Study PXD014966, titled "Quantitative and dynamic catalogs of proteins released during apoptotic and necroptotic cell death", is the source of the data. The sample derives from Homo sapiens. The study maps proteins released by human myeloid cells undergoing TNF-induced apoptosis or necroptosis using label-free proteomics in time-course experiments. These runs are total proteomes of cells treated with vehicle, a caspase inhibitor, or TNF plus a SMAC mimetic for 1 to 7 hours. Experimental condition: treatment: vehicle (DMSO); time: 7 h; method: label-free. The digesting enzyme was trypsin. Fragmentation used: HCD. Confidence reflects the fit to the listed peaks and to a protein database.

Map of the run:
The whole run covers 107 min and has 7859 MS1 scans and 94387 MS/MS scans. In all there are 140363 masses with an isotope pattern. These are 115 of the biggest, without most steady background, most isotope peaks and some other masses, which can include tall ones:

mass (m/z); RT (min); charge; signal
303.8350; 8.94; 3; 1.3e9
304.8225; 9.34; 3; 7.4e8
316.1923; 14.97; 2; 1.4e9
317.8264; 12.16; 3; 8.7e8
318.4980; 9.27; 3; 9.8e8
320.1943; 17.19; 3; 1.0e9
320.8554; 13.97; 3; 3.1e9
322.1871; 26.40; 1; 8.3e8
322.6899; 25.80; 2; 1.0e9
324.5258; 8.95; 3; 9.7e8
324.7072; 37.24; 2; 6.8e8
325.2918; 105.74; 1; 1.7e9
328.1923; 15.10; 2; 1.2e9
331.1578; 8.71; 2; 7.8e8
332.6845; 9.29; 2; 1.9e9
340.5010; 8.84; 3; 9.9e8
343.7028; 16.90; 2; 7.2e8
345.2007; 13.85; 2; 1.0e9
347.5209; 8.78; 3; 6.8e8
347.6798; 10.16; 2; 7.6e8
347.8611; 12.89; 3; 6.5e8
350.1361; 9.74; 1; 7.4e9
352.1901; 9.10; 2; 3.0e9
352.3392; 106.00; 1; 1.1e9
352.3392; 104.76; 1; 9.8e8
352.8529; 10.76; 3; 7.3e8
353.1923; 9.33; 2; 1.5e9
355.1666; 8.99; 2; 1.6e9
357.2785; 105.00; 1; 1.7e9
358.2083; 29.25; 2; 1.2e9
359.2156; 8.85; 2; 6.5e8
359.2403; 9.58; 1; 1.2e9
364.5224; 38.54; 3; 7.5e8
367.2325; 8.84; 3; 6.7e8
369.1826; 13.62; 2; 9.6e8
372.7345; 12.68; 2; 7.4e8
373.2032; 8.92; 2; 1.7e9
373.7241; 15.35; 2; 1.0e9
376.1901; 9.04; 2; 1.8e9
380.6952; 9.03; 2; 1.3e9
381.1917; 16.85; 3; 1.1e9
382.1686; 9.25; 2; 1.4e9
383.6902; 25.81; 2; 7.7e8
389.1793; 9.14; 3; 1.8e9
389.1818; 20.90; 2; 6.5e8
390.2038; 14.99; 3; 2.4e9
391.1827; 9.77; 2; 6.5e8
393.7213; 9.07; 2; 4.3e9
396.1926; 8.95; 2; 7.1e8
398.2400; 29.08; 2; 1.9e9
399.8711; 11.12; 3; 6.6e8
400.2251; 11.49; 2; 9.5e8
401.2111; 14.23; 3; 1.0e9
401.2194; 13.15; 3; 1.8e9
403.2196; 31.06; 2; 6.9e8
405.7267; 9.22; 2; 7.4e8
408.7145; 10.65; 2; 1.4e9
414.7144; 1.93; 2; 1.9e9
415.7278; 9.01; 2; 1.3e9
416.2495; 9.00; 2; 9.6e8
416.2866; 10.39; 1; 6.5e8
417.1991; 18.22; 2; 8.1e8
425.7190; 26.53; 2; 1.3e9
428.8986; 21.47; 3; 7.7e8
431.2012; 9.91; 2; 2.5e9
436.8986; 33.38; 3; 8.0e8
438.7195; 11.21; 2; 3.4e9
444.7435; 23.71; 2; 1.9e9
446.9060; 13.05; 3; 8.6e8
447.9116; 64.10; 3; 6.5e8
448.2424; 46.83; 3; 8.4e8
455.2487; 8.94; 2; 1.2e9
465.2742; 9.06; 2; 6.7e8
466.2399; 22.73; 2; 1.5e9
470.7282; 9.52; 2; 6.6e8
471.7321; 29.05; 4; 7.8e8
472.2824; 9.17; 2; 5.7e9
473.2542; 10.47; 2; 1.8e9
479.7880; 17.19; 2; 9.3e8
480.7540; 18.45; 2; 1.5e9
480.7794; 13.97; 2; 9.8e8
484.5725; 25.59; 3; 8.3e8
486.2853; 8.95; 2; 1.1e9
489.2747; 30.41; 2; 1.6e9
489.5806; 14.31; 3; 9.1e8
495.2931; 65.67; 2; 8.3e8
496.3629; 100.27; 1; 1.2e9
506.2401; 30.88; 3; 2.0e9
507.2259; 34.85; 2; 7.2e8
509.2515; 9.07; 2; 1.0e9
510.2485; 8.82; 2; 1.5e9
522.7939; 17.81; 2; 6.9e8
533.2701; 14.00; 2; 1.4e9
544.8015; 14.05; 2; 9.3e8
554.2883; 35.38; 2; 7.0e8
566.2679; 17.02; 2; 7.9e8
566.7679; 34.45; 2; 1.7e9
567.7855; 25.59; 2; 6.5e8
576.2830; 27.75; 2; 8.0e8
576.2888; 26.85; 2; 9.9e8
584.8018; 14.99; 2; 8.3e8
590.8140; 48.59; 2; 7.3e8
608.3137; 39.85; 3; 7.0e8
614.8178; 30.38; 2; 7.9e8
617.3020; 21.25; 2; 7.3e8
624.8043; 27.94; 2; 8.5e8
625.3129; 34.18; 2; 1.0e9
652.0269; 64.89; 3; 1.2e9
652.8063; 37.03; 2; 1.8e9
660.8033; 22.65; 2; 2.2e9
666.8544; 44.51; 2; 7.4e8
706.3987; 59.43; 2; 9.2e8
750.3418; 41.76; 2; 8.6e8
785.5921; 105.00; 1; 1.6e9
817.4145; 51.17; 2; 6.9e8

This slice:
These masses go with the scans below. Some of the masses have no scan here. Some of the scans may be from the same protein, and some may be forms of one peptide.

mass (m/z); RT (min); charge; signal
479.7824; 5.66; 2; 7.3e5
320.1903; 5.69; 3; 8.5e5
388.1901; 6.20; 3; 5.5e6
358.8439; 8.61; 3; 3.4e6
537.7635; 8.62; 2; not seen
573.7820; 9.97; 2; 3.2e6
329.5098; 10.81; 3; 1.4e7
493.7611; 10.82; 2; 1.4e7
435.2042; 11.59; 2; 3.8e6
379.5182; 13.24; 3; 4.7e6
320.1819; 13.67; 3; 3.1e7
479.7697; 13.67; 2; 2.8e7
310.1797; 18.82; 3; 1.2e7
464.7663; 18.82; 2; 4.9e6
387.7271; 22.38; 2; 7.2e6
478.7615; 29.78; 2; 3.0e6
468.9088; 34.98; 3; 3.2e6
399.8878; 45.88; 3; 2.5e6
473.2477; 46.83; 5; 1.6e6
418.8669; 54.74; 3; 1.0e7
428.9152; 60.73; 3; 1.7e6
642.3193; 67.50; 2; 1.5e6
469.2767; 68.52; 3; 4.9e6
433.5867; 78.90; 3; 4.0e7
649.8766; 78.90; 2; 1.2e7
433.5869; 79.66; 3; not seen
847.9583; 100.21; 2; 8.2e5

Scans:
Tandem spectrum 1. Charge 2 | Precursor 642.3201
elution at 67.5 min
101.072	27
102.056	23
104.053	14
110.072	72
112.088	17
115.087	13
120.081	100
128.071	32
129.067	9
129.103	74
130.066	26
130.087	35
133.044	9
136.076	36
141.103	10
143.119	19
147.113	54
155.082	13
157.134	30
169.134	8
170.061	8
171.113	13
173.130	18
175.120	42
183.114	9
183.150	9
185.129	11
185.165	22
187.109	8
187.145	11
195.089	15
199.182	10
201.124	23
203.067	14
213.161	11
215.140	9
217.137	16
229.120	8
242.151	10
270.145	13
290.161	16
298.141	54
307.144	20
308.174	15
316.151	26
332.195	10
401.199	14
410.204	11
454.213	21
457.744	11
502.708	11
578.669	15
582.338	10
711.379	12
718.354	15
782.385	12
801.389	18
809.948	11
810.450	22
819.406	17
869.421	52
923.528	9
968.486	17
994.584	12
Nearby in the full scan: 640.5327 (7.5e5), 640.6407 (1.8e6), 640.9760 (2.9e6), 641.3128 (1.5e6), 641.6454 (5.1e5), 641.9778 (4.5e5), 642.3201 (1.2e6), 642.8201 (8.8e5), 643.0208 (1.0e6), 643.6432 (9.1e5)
Proposed peptide: DSLVSSLQFC[+57.0215]K
Reliability: 0.99
Peak assignments: {"120.08": "immonium F", "129.10": "y1-H2O", "147.11": "y1", "298.14": "b3-H2O", "869.42": "y7", "130.09": "y1-NH3", "101.07": "immonium Q", "316.15": "b3", "454.21": "y3", "307.14": "y2", "968.49": "y8", "203.07": "b2", "782.39": "y6", "133.04": "immonium C(cam)"}
Probably co-isolated: HGLPPSETIAIVEHINAK [z=3] - b2 195.09, b3 308.17, y3 332.20, y5 582.34, y6 711.38, b7 718.35, y7 810.45, b8 819.41, y8 923.53

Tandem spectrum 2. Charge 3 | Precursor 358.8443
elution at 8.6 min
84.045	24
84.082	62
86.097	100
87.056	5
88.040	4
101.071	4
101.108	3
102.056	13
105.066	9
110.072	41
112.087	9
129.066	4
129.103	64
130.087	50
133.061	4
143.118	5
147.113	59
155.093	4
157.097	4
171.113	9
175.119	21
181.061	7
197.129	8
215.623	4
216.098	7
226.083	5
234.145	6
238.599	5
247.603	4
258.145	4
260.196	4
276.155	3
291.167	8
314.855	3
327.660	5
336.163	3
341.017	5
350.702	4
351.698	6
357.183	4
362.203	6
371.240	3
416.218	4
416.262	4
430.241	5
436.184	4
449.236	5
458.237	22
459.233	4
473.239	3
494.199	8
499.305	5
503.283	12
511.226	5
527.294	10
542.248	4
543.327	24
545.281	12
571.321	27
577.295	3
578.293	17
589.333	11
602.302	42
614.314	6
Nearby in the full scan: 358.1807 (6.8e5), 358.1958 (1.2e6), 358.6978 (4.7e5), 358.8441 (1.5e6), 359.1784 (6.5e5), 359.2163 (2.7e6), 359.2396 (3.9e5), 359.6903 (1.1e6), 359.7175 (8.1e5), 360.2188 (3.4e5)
Proposed peptide: ENERPSAGSK
Reliability: 0.99
Peak assignments: {"129.10": "y1-H2O", "84.08": "immonium K-NH3", "147.11": "y1", "130.09": "y1-NH3", "84.05": "immonium E-H2O", "102.06": "a1", "112.09": "immonium R-NH3", "291.17": "y3", "216.10": "a2", "351.70": "y7^2", "234.15": "y2", "362.20": "y4", "511.23": "b4-H2O", "226.08": "b2-H2O", "87.06": "immonium N", "449.24": "y5", "416.22": "y8^2", "473.24": "y9^2", "101.11": "immonium K"}

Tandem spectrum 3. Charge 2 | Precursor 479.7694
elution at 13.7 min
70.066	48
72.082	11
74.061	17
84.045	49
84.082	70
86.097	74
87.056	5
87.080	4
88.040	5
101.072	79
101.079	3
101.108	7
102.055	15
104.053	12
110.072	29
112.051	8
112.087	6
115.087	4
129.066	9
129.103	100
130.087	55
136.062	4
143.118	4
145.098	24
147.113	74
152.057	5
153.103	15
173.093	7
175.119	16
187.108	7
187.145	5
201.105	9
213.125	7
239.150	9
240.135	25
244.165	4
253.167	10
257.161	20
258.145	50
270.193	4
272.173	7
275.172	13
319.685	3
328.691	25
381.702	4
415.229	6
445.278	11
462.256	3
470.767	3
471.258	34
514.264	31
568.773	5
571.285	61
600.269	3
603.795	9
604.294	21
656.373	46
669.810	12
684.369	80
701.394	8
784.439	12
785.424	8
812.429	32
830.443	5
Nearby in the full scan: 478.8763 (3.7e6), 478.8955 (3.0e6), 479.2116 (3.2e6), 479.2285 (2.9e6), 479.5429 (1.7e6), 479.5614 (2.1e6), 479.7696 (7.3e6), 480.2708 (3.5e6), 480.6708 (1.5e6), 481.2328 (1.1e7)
Proposed peptide: LREDGIQK
Reliability: 0.95
Peak assignments: {"129.10": "y1-H2O", "684.37": "b6", "101.07": "immonium Q", "86.10": "immonium L/I", "147.11": "y1", "84.08": "immonium K-NH3", "571.29": "b5", "130.09": "y1-NH3", "258.15": "y2-NH3", "84.05": "immonium E-H2O", "656.37": "a6", "471.26": "precursor-NH3^2", "812.43": "b7", "514.26": "b4", "257.16": "y2-H2O", "102.06": "immonium E", "275.17": "y2", "784.44": "a7", "445.28": "y4", "253.17": "b2-NH3", "101.11": "immonium K", "112.09": "immonium R-NH3", "88.04": "immonium D", "270.19": "b2", "470.77": "precursor-H2O^2"}

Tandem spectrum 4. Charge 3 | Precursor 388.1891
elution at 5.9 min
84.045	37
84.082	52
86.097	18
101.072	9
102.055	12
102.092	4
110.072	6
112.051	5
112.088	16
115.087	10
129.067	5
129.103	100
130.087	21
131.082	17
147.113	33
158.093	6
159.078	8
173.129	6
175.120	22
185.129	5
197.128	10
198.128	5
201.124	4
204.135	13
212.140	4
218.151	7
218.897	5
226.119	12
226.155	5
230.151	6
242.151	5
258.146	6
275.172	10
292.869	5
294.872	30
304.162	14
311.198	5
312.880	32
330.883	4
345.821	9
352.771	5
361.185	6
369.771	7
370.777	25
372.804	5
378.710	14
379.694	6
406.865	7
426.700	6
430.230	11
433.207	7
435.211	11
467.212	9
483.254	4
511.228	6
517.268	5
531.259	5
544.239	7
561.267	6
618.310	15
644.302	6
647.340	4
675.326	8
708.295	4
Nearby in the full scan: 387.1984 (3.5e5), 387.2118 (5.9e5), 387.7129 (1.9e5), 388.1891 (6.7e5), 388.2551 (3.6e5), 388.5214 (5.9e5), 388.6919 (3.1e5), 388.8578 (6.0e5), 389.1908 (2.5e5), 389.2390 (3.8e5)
Proposed peptide: TKPQM[+15.9949]QEER
Reliability: 0.90
Peak assignments: {"84.08": "immonium K-NH3", "84.05": "immonium E-H2O", "175.12": "y1", "112.09": "immonium R-NH3", "304.16": "y2", "102.06": "immonium E", "435.21": "y7-CH4SO^2", "101.07": "immonium Q", "467.21": "y7^2", "433.21": "y3", "544.24": "y4-NH3", "644.30": "y5-CH4SO", "158.09": "y1-NH3", "561.27": "y4", "230.15": "b2", "531.26": "y8^2", "212.14": "b2-H2O", "708.30": "y5"}

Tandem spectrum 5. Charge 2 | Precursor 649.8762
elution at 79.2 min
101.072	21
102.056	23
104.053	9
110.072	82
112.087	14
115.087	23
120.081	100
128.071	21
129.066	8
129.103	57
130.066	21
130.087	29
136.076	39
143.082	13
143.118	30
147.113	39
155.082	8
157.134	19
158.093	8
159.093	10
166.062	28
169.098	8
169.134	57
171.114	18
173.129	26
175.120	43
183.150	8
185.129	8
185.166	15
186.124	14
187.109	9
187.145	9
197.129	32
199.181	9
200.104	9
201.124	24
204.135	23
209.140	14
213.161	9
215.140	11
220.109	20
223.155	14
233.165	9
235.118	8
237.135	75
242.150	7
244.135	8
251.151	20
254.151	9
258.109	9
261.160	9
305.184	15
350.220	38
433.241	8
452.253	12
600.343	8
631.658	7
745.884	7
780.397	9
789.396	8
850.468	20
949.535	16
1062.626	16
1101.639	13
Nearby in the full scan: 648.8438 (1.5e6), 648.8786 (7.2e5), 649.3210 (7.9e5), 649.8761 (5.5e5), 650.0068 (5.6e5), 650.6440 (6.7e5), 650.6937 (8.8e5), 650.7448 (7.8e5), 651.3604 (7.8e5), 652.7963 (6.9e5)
Proposed peptide: VHLVGIDIFTGK
Reliability: 0.99
Peak assignments: {"120.08": "immonium F", "110.07": "immonium H", "237.14": "b2", "129.10": "y1-H2O", "147.11": "y1", "350.22": "b3", "130.09": "y1-NH3", "204.14": "y2", "850.47": "y8", "949.54": "y9", "1062.63": "y10", "305.18": "y3", "209.14": "a2", "186.12": "y2-H2O", "452.25": "y4", "187.11": "y2-NH3", "600.34": "y11^2"}

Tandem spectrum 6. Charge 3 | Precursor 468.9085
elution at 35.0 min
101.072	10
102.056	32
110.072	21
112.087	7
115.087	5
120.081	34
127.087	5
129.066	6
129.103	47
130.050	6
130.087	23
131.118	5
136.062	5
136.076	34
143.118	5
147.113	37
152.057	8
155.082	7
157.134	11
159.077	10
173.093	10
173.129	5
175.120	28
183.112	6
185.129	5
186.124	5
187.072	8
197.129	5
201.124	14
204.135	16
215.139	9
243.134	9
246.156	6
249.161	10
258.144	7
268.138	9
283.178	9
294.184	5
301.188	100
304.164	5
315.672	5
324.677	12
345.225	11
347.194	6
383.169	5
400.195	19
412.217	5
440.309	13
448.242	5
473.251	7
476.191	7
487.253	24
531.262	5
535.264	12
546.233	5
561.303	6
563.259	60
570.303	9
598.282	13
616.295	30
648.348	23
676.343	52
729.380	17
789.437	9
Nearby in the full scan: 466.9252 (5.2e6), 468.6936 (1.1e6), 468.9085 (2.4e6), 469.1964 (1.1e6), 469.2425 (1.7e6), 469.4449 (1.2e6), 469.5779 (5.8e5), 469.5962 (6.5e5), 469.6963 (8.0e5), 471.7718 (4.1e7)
Proposed peptide: QRDYILEGEPGK
Reliability: 0.99
Peak assignments: {"301.19": "y3", "563.26": "b4", "676.34": "b5", "129.10": "y1-H2O", "147.11": "y1", "136.08": "immonium Y", "102.06": "immonium E", "616.30": "y6", "487.25": "y5", "130.09": "y1-NH3", "648.35": "a5", "400.20": "b3", "729.38": "y7", "204.14": "y2", "598.28": "y6-H2O", "535.26": "a4", "159.08": "int EG-CO", "101.07": "a1", "215.14": "int LE-CO", "243.13": "int LE", "283.18": "y3-H2O", "268.14": "b2-NH3", "187.07": "int EG", "112.09": "immonium R-NH3", "155.08": "int PG", "186.12": "y2-H2O", "546.23": "b4-NH3", "412.22": "y4-H2O", "383.17": "b3-NH3", "127.09": "int PG-CO"}

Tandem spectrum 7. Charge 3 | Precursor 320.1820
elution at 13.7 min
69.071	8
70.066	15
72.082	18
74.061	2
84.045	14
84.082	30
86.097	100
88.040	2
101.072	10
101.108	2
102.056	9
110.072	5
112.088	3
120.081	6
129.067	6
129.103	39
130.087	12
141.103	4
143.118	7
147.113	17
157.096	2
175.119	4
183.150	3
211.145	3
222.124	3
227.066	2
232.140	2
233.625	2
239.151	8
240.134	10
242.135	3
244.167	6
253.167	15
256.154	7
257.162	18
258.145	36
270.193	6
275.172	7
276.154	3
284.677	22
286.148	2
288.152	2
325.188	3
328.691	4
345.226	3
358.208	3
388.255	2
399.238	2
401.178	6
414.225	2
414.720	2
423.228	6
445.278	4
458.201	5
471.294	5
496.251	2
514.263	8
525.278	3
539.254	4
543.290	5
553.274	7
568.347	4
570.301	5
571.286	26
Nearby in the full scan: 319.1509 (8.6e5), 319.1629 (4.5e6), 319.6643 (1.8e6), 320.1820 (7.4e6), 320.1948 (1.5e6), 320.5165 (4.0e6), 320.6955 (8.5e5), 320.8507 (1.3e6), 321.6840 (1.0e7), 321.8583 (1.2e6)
Same neutral mass as scan 3, at another charge and at about the same time. Shared peaks include that scan's b2, b4, b5, y1, y2 and y4.
Proposed peptide: LREDGIQK
Reliability: 0.99
Peak assignments: {"86.10": "immonium L/I", "129.10": "y1-H2O", "258.15": "y2-NH3", "84.08": "immonium K-NH3", "571.29": "b5", "257.16": "y2-H2O", "147.11": "y1", "253.17": "b2-NH3", "84.05": "immonium E-H2O", "130.09": "y1-NH3", "101.07": "immonium Q", "102.06": "immonium E", "514.26": "b4", "275.17": "y2", "553.27": "b5-H2O", "270.19": "b2", "423.23": "y7^2", "401.18": "int RED", "543.29": "a5", "458.20": "int REDG", "445.28": "y4", "112.09": "immonium R-NH3", "74.06": "y1^2", "414.23": "y7-H2O^2", "399.24": "b3", "388.26": "y3", "286.15": "b5^2", "496.25": "b4-H2O", "101.11": "immonium K", "414.72": "y7-NH3^2", "88.04": "immonium D"}

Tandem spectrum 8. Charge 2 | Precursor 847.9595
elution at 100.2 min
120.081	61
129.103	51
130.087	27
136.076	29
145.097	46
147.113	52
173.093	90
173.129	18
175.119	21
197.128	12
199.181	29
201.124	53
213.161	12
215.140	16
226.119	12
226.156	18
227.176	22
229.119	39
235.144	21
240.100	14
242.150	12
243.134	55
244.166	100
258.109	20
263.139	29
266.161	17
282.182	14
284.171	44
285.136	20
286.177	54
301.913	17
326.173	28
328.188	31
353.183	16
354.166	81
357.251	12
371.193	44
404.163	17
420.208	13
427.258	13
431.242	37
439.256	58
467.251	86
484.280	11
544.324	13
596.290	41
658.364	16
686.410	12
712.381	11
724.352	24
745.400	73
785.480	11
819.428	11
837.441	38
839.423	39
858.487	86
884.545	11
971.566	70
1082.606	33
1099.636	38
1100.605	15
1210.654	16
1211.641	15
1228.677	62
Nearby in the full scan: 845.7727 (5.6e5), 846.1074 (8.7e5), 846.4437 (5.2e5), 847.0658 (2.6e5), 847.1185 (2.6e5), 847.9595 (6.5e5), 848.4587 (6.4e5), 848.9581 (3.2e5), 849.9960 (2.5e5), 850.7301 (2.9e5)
Proposed peptide: [-17.0265]-QEIIEQLLSNIFHK
Reliability: 0.99
Peak assignments: {"858.49": "y7", "467.25": "b4", "354.17": "b3", "745.40": "y6", "971.57": "y8", "1228.68": "y10", "120.08": "immonium F", "439.26": "a4", "243.13": "int EI", "201.12": "int LS", "147.11": "y1", "129.10": "y1-H2O", "371.19": "int IEQ", "284.17": "y2", "596.29": "b5", "837.44": "b7", "1099.64": "y9", "431.24": "y3", "1082.61": "y9-NH3", "199.18": "int II-CO", "326.17": "a3", "130.09": "y1-NH3", "724.35": "b6", "227.18": "int II", "258.11": "int EQ", "285.14": "int FH", "173.13": "int LS-CO", "266.16": "y2-H2O", "215.14": "int EI-CO", "1210.65": "y10-H2O", "658.36": "y5", "353.18": "int IEQ-H2O", "1211.64": "y10-NH3", "240.10": "int EQ-H2O", "544.32": "y4", "242.15": "int QL", "819.43": "b7-H2O", "484.28": "int IIEQ"}

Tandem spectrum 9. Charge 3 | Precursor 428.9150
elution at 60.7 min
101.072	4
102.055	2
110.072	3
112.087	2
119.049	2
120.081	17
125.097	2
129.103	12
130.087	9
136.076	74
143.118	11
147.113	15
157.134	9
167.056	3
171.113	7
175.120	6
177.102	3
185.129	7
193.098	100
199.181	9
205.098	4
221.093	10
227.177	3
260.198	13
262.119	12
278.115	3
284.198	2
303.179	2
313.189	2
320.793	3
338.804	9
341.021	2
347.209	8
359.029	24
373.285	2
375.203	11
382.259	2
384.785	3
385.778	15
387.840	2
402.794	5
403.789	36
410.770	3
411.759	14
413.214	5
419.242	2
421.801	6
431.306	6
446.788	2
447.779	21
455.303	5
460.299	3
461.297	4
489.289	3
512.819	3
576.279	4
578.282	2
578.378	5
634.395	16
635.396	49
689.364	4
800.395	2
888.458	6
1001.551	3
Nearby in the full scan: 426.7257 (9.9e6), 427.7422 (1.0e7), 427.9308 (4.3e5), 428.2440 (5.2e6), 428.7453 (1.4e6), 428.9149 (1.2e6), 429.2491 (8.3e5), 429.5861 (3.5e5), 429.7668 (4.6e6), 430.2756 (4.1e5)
Proposed peptide: VAILAQLYHEK
Reliability: 0.95
Peak assignments: {"136.08": "immonium Y", "147.11": "y1", "129.10": "y1-H2O", "143.12": "a2", "130.09": "y1-NH3", "171.11": "b2", "888.46": "y7", "413.21": "y3", "689.36": "y5", "576.28": "y4", "101.07": "immonium Q", "110.07": "immonium H", "1001.55": "y8", "313.19": "int LAQ", "800.40": "y6-NH3", "102.06": "immonium E", "284.20": "b3"}

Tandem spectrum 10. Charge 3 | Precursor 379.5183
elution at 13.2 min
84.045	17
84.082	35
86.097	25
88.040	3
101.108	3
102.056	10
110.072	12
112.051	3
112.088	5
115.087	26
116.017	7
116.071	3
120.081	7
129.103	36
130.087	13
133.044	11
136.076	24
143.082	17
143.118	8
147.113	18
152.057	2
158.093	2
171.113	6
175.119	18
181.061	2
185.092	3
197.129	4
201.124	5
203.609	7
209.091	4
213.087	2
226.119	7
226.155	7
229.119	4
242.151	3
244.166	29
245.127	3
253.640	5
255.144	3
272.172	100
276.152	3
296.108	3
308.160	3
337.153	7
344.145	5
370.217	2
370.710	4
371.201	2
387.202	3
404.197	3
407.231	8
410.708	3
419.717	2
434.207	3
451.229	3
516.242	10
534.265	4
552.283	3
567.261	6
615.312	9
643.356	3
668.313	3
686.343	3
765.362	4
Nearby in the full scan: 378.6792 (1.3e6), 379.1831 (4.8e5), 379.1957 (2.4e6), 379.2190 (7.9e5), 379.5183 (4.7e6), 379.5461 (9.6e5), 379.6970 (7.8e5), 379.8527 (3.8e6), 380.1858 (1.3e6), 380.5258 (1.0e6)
Proposed peptide: ENKPTC[+57.0215]YPK
Reliability: 0.99
Peak assignments: {"129.10": "y1-H2O", "84.08": "immonium K-NH3", "244.17": "y2", "136.08": "immonium Y", "147.11": "y1", "84.05": "immonium E-H2O", "130.09": "y1-NH3", "133.04": "immonium C(cam)", "102.06": "a1", "407.23": "y3", "226.16": "y2-H2O", "226.12": "b4-H2O^2", "567.26": "y4", "765.36": "y6", "451.23": "b4-H2O", "552.28": "b5-H2O", "101.11": "immonium K", "668.31": "y5"}

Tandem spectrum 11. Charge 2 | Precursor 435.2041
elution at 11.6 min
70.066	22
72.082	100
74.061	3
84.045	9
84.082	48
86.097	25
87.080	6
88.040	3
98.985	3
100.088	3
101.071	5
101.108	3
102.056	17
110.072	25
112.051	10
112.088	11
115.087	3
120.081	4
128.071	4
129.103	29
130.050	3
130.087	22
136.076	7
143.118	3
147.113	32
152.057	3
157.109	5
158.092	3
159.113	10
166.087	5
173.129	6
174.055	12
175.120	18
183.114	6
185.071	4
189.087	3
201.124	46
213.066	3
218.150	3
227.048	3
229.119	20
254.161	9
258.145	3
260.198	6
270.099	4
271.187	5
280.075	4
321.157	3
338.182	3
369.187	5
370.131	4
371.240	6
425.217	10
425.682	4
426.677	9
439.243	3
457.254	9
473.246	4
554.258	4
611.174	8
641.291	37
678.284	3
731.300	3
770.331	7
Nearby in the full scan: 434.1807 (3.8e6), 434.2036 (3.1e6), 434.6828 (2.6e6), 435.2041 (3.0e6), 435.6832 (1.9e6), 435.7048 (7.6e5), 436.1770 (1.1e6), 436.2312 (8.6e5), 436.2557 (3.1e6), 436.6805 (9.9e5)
Proposed peptide: VESESYR
Reliability: 0.99
Peak assignments: {"72.08": "immonium V", "201.12": "a2", "641.29": "y5", "229.12": "b2", "175.12": "y1", "102.06": "immonium E", "112.09": "immonium R-NH3", "425.22": "y3", "84.05": "immonium E-H2O", "770.33": "y6", "136.08": "immonium Y", "157.11": "y1-H2O", "554.26": "y4", "158.09": "y1-NH3", "338.18": "y2", "321.16": "y2-NH3"}

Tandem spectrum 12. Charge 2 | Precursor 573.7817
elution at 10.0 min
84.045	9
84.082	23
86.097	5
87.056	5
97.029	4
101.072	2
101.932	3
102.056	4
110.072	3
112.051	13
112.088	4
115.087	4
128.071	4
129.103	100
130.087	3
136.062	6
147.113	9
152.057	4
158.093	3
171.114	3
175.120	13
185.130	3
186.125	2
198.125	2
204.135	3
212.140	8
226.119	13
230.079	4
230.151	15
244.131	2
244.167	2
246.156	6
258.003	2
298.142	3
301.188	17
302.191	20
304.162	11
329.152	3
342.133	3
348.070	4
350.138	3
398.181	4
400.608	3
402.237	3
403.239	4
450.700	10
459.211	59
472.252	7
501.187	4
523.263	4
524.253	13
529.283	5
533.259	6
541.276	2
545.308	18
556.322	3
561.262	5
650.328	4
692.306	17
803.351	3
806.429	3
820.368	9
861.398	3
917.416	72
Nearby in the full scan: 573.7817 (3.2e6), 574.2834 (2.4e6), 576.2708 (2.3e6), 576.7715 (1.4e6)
Relative to scan 4, this peptide measures about 16.00 Da lighter. Recurring here: that scan's b2, y1, y2 and y4. Moved by the same mass, divided by the ion's charge: scan 4's y5 to 692.31, y7^2 to 459.21, y8^2 to 523.26.
Proposed peptide: TKPQMQEER
Reliability: 0.99
Peak assignments: {"917.42": "y7", "459.21": "y7^2", "84.08": "immonium K-NH3", "692.31": "y5", "230.15": "b2", "175.12": "y1", "304.16": "y2", "450.70": "y7-NH3^2", "84.05": "immonium E-H2O", "820.37": "y6", "212.14": "b2-H2O", "561.26": "y4", "523.26": "y8^2", "112.09": "immonium R-NH3", "102.06": "immonium E", "158.09": "y1-NH3", "101.07": "immonium Q"}

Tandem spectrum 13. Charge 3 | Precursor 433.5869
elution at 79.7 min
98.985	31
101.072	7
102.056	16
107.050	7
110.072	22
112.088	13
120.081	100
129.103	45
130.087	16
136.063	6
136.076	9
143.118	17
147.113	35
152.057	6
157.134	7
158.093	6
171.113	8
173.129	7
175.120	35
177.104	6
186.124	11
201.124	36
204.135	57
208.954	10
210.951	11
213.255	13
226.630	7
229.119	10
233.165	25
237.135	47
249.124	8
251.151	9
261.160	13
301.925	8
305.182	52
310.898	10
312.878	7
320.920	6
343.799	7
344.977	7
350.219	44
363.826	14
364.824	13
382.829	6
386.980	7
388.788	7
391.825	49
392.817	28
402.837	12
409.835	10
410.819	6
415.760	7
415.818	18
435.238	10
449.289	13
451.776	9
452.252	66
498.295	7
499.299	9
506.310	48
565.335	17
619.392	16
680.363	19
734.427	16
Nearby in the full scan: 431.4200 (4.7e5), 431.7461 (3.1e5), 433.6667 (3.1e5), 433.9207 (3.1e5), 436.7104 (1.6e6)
Same neutral mass as scan 5, at another charge and at about the same time. The peaks in common include that scan's b2, b3, y1, y2, y3 and y4.
Proposed peptide: VHLVGIDIFTGK
Reliability: 0.99
Peak assignments: {"120.08": "immonium F", "452.25": "y4", "204.14": "y2", "305.18": "y3", "506.31": "b5", "237.14": "b2", "129.10": "y1-H2O", "350.22": "b3", "201.12": "int ID-CO", "147.11": "y1", "233.17": "int IF-CO", "110.07": "immonium H", "680.36": "y6", "143.12": "int GI-CO", "565.34": "y5", "734.43": "b7", "619.39": "b6", "130.09": "y1-NH3", "449.29": "b4", "261.16": "int IF", "186.12": "y2-H2O", "229.12": "int ID", "251.15": "int HL", "171.11": "int GI", "249.12": "int FT", "226.63": "y4^2"}

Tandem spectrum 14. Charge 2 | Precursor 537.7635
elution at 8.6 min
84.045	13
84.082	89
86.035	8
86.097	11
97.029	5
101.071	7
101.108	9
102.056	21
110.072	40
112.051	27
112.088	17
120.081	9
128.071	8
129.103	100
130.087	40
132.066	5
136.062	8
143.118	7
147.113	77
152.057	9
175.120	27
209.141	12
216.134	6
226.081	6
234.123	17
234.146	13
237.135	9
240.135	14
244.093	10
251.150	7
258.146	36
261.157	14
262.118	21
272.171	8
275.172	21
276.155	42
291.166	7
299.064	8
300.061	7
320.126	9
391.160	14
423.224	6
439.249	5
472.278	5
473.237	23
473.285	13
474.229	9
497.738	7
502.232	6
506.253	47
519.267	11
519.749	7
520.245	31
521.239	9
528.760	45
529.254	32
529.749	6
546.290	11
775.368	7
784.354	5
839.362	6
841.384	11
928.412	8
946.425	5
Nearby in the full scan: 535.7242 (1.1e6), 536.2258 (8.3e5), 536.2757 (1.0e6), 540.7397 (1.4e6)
The same neutral mass as scan 2, at another charge and at about the same time. The peaks in common include scan 2's y1, y2, y3 and y9^2.
Proposed peptide: ENERPSAGSK
Reliability: 0.99
Peak assignments: {"129.10": "y1-H2O", "84.08": "immonium K-NH3", "147.11": "y1", "528.76": "precursor-H2O^2", "130.09": "y1-NH3", "529.25": "precursor-NH3^2", "473.24": "y9^2", "102.06": "a1", "112.09": "immonium R-NH3", "234.15": "y2", "84.05": "immonium E-H2O", "841.38": "b8", "546.29": "y6", "244.09": "b2", "101.11": "immonium K", "928.41": "b9", "291.17": "y3", "226.08": "b2-H2O", "216.13": "y2-H2O", "784.35": "b7"}

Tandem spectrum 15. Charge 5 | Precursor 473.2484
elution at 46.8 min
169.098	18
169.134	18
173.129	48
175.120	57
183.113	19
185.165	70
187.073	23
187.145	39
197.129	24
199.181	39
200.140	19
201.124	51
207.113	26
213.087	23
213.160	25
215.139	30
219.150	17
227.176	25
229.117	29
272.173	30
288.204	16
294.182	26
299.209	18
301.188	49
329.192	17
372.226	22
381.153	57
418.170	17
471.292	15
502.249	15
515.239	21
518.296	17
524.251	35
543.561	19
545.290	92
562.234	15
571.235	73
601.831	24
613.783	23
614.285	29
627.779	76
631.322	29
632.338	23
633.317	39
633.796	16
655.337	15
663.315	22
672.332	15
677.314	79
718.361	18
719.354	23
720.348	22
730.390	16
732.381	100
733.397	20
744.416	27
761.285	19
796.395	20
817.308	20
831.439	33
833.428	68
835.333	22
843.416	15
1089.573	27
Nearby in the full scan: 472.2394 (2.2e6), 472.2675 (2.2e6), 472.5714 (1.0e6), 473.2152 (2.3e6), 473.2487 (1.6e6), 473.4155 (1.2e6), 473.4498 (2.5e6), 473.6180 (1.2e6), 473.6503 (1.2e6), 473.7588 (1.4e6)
Proposed peptide: VLDASGHHETLIGEEQRPVFK
Reliability: 0.90
Peak assignments: {"545.29": "y9^2", "185.17": "a2", "833.43": "y14-NH3^2", "524.25": "b10^2", "1089.57": "y9", "294.18": "y2", "213.16": "b2", "601.83": "y10^2", "197.13": "y3^2", "515.24": "b10-H2O^2", "655.34": "y17^3"}

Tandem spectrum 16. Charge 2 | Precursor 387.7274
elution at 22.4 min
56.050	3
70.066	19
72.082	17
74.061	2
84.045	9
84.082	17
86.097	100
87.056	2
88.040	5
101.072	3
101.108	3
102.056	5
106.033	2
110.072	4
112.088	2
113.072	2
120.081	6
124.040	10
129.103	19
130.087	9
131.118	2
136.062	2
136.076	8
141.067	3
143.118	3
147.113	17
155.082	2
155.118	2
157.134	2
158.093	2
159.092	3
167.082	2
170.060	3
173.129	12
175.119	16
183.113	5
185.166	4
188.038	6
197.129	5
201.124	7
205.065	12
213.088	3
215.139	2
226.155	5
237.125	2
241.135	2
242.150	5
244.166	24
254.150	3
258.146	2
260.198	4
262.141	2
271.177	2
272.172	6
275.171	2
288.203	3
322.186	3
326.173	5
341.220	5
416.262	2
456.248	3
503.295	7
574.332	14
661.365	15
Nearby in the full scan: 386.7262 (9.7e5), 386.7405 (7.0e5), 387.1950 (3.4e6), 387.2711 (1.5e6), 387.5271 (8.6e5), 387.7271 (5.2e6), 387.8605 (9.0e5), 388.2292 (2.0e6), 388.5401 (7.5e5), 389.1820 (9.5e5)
Proposed peptide: LSASQIR
Reliability: 0.99
Peak assignments: {"86.10": "immonium L/I", "244.17": "a3", "175.12": "y1", "661.37": "y6", "574.33": "y5", "173.13": "a2", "84.05": "immonium Q-NH3", "201.12": "b2", "503.30": "y4", "242.15": "int QI", "183.11": "b2-H2O", "101.07": "immonium Q", "288.20": "y2", "254.15": "b3-H2O", "271.18": "y2-NH3", "158.09": "y1-NH3", "112.09": "immonium R-NH3", "416.26": "y3"}

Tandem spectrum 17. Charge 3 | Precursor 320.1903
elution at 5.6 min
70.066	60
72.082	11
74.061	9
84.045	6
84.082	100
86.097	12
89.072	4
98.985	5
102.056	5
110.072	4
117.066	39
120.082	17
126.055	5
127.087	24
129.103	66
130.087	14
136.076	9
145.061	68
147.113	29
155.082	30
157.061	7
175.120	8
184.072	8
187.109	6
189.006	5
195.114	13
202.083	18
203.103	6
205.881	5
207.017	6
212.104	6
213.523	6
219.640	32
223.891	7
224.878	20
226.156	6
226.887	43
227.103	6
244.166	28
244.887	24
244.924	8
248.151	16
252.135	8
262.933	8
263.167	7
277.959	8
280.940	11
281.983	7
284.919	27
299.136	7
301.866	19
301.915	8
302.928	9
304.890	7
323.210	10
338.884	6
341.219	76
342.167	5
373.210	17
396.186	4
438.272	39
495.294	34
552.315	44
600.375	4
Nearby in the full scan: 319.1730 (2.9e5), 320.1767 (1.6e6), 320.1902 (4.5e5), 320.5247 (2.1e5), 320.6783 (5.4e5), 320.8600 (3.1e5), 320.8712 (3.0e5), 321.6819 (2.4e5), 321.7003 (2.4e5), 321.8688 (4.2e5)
Proposed peptide: KTEVKPEK
Reliability: 0.80
Peak assignments: {"84.08": "immonium K-NH3", "129.10": "y1-H2O", "70.07": "immonium P", "147.11": "y1", "373.21": "y3", "130.09": "y1-NH3", "72.08": "immonium V", "74.06": "y1^2", "84.05": "immonium E-H2O", "187.11": "y3^2", "342.17": "b3-NH3", "102.06": "immonium E", "600.38": "y5"}
Probably co-isolated: SGGPPPK [z=2] - b2 145.06, b3 202.08, y2 244.17, b4 299.14, y3 341.22, y4 438.27, y5 495.29, y6 552.32

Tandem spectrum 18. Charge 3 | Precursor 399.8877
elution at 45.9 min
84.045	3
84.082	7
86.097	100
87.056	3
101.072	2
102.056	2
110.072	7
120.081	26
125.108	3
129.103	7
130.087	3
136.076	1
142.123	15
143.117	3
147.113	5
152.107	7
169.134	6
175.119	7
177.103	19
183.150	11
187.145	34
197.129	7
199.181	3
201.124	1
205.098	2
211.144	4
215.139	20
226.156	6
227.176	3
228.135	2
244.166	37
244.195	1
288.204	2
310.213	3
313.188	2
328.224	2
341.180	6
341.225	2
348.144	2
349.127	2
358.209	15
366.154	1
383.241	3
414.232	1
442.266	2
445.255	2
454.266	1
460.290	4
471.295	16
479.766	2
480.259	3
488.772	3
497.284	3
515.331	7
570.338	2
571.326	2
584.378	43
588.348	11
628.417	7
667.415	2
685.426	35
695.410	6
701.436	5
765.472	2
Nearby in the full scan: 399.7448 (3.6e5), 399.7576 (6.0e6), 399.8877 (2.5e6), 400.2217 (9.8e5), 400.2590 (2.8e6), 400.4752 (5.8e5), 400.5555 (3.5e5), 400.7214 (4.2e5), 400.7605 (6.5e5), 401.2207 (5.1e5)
Proposed peptide: GFNNHINLIR
Reliability: 0.99
Peak assignments: {"86.10": "immonium L/I", "120.08": "immonium F", "177.10": "a2", "175.12": "y1", "110.07": "immonium H", "628.42": "y5", "515.33": "y4", "383.24": "y6^2", "488.77": "y8-NH3^2", "87.06": "immonium N", "497.28": "y8^2", "288.20": "y2", "205.10": "b2", "765.47": "y6", "366.15": "int NNH"}

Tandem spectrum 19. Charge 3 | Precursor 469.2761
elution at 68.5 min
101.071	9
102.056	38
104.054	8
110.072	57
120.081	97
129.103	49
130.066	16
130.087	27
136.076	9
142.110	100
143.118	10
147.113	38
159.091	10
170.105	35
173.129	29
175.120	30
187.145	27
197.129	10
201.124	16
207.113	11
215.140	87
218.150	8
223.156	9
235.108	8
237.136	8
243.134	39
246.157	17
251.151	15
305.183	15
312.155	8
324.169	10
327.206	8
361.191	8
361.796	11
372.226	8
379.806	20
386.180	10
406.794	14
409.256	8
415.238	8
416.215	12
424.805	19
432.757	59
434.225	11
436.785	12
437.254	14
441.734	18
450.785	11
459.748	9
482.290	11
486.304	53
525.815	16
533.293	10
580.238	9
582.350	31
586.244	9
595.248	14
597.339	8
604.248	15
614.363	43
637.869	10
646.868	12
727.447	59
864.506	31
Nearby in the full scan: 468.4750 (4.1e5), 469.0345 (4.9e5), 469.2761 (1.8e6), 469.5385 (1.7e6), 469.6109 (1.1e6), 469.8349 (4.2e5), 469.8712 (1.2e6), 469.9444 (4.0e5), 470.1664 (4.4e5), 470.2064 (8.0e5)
Proposed peptide: LELSVHLQPITR
Reliability: 0.99
Peak assignments: {"215.14": "a2", "727.45": "y6", "432.76": "y7^2", "110.07": "immonium H", "486.30": "y4", "614.36": "y5", "243.13": "b2", "102.06": "immonium E", "582.35": "y10^2", "864.51": "y7", "175.12": "y1", "437.25": "int LSVH", "646.87": "y11^2", "482.29": "y8^2", "637.87": "y11-H2O^2", "324.17": "int SVH", "101.07": "immonium Q", "372.23": "y3-NH3", "597.34": "y5-NH3"}

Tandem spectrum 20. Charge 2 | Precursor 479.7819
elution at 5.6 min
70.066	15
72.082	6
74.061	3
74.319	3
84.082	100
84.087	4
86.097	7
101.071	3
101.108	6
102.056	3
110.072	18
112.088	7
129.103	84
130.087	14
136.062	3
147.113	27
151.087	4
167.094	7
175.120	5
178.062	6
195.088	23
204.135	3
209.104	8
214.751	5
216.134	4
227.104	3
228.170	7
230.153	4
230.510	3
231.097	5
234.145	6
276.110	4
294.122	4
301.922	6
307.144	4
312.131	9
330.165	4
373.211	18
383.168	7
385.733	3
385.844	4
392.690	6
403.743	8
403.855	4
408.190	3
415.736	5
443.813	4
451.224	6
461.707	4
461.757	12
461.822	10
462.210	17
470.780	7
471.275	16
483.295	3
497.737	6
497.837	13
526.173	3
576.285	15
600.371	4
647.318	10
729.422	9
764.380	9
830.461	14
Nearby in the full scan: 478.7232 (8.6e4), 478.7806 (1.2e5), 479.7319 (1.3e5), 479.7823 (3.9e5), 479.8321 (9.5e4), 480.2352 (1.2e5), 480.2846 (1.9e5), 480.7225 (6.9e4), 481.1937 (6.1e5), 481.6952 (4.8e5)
Proposed peptide: KTEVKPEK
Reliability: 0.95
Peak assignments: {"84.08": "immonium K-NH3", "129.10": "y1-H2O", "147.11": "y1", "373.21": "y3", "471.28": "precursor-NH3^2", "70.07": "immonium P", "830.46": "y7", "130.09": "y1-NH3", "729.42": "y6", "470.78": "precursor-H2O^2", "101.11": "a1", "72.08": "immonium V", "415.74": "y7^2", "330.17": "int TEV", "600.37": "y5", "230.15": "b2", "102.06": "immonium E", "483.30": "y4-H2O", "74.06": "immonium T"}

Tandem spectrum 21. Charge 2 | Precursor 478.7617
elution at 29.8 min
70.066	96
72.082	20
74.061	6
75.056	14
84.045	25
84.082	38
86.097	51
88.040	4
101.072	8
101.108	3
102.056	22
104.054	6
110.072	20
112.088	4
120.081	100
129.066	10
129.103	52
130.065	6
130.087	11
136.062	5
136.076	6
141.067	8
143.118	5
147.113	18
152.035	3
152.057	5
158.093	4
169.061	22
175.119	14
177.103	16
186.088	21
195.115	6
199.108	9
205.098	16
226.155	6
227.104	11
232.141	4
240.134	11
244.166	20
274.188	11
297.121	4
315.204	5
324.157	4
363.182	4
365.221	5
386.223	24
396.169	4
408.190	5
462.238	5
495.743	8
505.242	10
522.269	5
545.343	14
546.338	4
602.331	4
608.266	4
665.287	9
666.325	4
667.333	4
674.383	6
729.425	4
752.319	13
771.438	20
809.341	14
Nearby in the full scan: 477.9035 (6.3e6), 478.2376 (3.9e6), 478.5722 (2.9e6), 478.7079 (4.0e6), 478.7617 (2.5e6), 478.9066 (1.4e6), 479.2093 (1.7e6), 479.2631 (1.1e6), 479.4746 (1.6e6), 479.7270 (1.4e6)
Proposed peptide: GQPESGILR
Reliability: 0.98
Peak assignments: {"70.07": "immonium P", "86.10": "immonium L/I", "84.05": "immonium E-H2O", "386.22": "y7^2", "102.06": "immonium E", "169.06": "b2-NH3", "186.09": "b2", "771.44": "y7", "545.34": "y5", "175.12": "y1", "101.07": "immonium Q", "674.38": "y6", "158.09": "a2", "112.09": "immonium R-NH3"}
Probably co-isolated: FGSGMNMGR [z=2] - b2 205.10, y2 232.14, y3 363.18, y5 608.27, y6 665.29, y7 752.32, y8 809.34

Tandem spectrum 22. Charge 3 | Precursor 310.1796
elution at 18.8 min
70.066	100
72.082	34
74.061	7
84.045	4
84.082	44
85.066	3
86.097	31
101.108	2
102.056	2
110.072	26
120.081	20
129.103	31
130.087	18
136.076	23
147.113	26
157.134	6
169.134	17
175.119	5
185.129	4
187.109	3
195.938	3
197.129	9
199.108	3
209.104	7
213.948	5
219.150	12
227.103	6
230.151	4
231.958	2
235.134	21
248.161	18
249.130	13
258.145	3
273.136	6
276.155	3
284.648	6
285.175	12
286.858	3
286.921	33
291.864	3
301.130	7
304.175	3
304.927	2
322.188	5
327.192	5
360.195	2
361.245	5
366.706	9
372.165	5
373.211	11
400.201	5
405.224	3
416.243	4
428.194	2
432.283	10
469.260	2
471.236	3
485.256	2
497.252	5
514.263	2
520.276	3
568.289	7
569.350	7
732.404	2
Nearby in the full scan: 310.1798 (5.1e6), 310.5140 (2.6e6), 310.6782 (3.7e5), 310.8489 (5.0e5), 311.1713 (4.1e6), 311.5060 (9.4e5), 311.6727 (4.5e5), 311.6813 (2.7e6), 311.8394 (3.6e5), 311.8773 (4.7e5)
Proposed peptide: PVYHAITK
Reliability: 0.99
Peak assignments: {"70.07": "immonium P", "84.08": "immonium K-NH3", "72.08": "immonium V", "129.10": "y1-H2O", "86.10": "immonium L/I", "110.07": "immonium H", "147.11": "y1", "136.08": "immonium Y", "248.16": "y2", "130.09": "y1-NH3", "169.13": "a2", "249.13": "b4^2", "285.18": "y5^2", "432.28": "y4", "366.71": "y6^2", "197.13": "b2", "301.13": "int YH", "74.06": "y1^2", "209.10": "int HA", "568.29": "b5", "273.14": "int YH-CO", "157.13": "int AI-CO", "284.65": "b5^2", "372.17": "int YHA", "361.25": "y3", "322.19": "int HAI", "400.20": "int VYH", "497.25": "b4", "230.15": "y2-H2O", "416.24": "y7^2", "185.13": "int AI", "304.18": "precursor-H2O^3", "471.24": "int VYHA", "732.40": "y6", "101.11": "immonium K", "469.26": "a4", "360.20": "b3"}

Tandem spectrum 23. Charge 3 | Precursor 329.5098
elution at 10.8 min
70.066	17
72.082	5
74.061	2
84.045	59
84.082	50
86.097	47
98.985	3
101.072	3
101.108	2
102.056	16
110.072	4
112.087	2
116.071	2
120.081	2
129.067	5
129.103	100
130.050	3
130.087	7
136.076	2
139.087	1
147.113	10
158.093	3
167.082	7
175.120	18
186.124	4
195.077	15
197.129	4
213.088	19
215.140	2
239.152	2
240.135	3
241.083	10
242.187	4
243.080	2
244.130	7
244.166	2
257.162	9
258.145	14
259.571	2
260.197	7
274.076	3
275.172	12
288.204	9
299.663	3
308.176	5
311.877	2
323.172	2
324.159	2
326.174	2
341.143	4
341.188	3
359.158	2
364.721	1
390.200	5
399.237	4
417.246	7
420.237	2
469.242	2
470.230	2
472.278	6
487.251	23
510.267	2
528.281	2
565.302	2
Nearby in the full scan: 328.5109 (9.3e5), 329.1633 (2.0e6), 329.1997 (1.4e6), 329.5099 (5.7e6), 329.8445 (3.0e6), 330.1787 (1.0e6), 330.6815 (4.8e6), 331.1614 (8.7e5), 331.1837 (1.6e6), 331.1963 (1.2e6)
Proposed peptide: EELKPDQK
Reliability: 0.99
Peak assignments: {"129.10": "y1-H2O", "84.05": "immonium E-H2O", "84.08": "immonium K-NH3", "86.10": "immonium L/I", "487.25": "y4", "70.07": "immonium P", "102.06": "a1", "258.15": "y2-NH3", "275.17": "y2", "147.11": "y1", "241.08": "b2-H2O", "257.16": "y2-H2O", "244.13": "y4^2", "130.09": "y1-NH3", "308.18": "y5^2", "390.20": "y3", "101.07": "immonium Q", "299.66": "y5-NH3^2", "469.24": "y4-H2O", "101.11": "immonium K", "470.23": "y4-NH3", "420.24": "y7-H2O^2", "74.06": "y1^2", "364.72": "y6^2"}

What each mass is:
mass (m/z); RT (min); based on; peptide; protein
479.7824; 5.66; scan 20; KTEVKPEK; USP8
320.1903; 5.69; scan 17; KTEVKPEK (uncertain); USP8, if the peptide is right
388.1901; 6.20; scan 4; TKPQM[+15.9949]QEER; SNRNP200
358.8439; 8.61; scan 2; ENERPSAGSK; SRP68
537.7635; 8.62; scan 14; ENERPSAGSK; SRP68
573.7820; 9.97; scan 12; TKPQMQEER; SNRNP200
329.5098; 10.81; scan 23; EELKPDQK; SRP68
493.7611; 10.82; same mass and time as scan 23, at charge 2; EELKPDQK; SRP68
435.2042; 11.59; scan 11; VESESYR; ENOPH1
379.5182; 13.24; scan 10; ENKPTC[+57.0215]YPK; USP8
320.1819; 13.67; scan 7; LREDGIQK; AIP
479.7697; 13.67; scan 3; LREDGIQK; AIP
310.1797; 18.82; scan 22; PVYHAITK; SNRNP200
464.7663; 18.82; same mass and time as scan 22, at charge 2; PVYHAITK; SNRNP200
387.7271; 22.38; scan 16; LSASQIR; USP8
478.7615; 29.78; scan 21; GQPESGILR; USP8
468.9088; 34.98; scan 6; QRDYILEGEPGK; SRP68
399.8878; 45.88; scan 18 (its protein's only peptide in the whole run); GFNNHINLIR; TTC13 (rests on one peptide)
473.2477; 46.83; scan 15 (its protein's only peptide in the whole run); VLDASGHHETLIGEEQRPVFK; ITFG2 (rests on one peptide)
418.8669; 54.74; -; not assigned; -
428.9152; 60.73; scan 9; VAILAQLYHEK; CCDC97
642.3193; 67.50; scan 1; DSLVSSLQFC[+57.0215]K; CPSF2
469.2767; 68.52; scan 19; LELSVHLQPITR; SNRNP200
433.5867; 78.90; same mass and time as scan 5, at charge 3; VHLVGIDIFTGK; EIF5A (or a close relative)
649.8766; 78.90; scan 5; VHLVGIDIFTGK; EIF5A (or a close relative)
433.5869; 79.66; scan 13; VHLVGIDIFTGK; EIF5A (or a close relative)
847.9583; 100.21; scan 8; [-17.0265]-QEIIEQLLSNIFHK; PPP6R3

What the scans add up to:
- Scans 2, 6, 14 and 23: 3 peptides of Signal recognition particle subunit SRP68 (SRP68, Q9UHB9). These scans cover residues 40-49 and 353-372 of its 627 residues.
- Scans 4, 12, 19 and 22: 3 peptides of U5 small nuclear ribonucleoprotein 200 kDa helicase (SNRNP200, O75643). These scans cover residues 59-67, 1184-1195 and 1545-1552 of its 2136 residues.
- Scans 10, 16, 20 and 21: 4 peptides of Ubiquitin carboxyl-terminal hydrolase 8 (USP8, P40818). These scans cover residues 23-30, 607-615, 743-751 and 757-763 of its 1118 residues. Scan 17 may belong here too.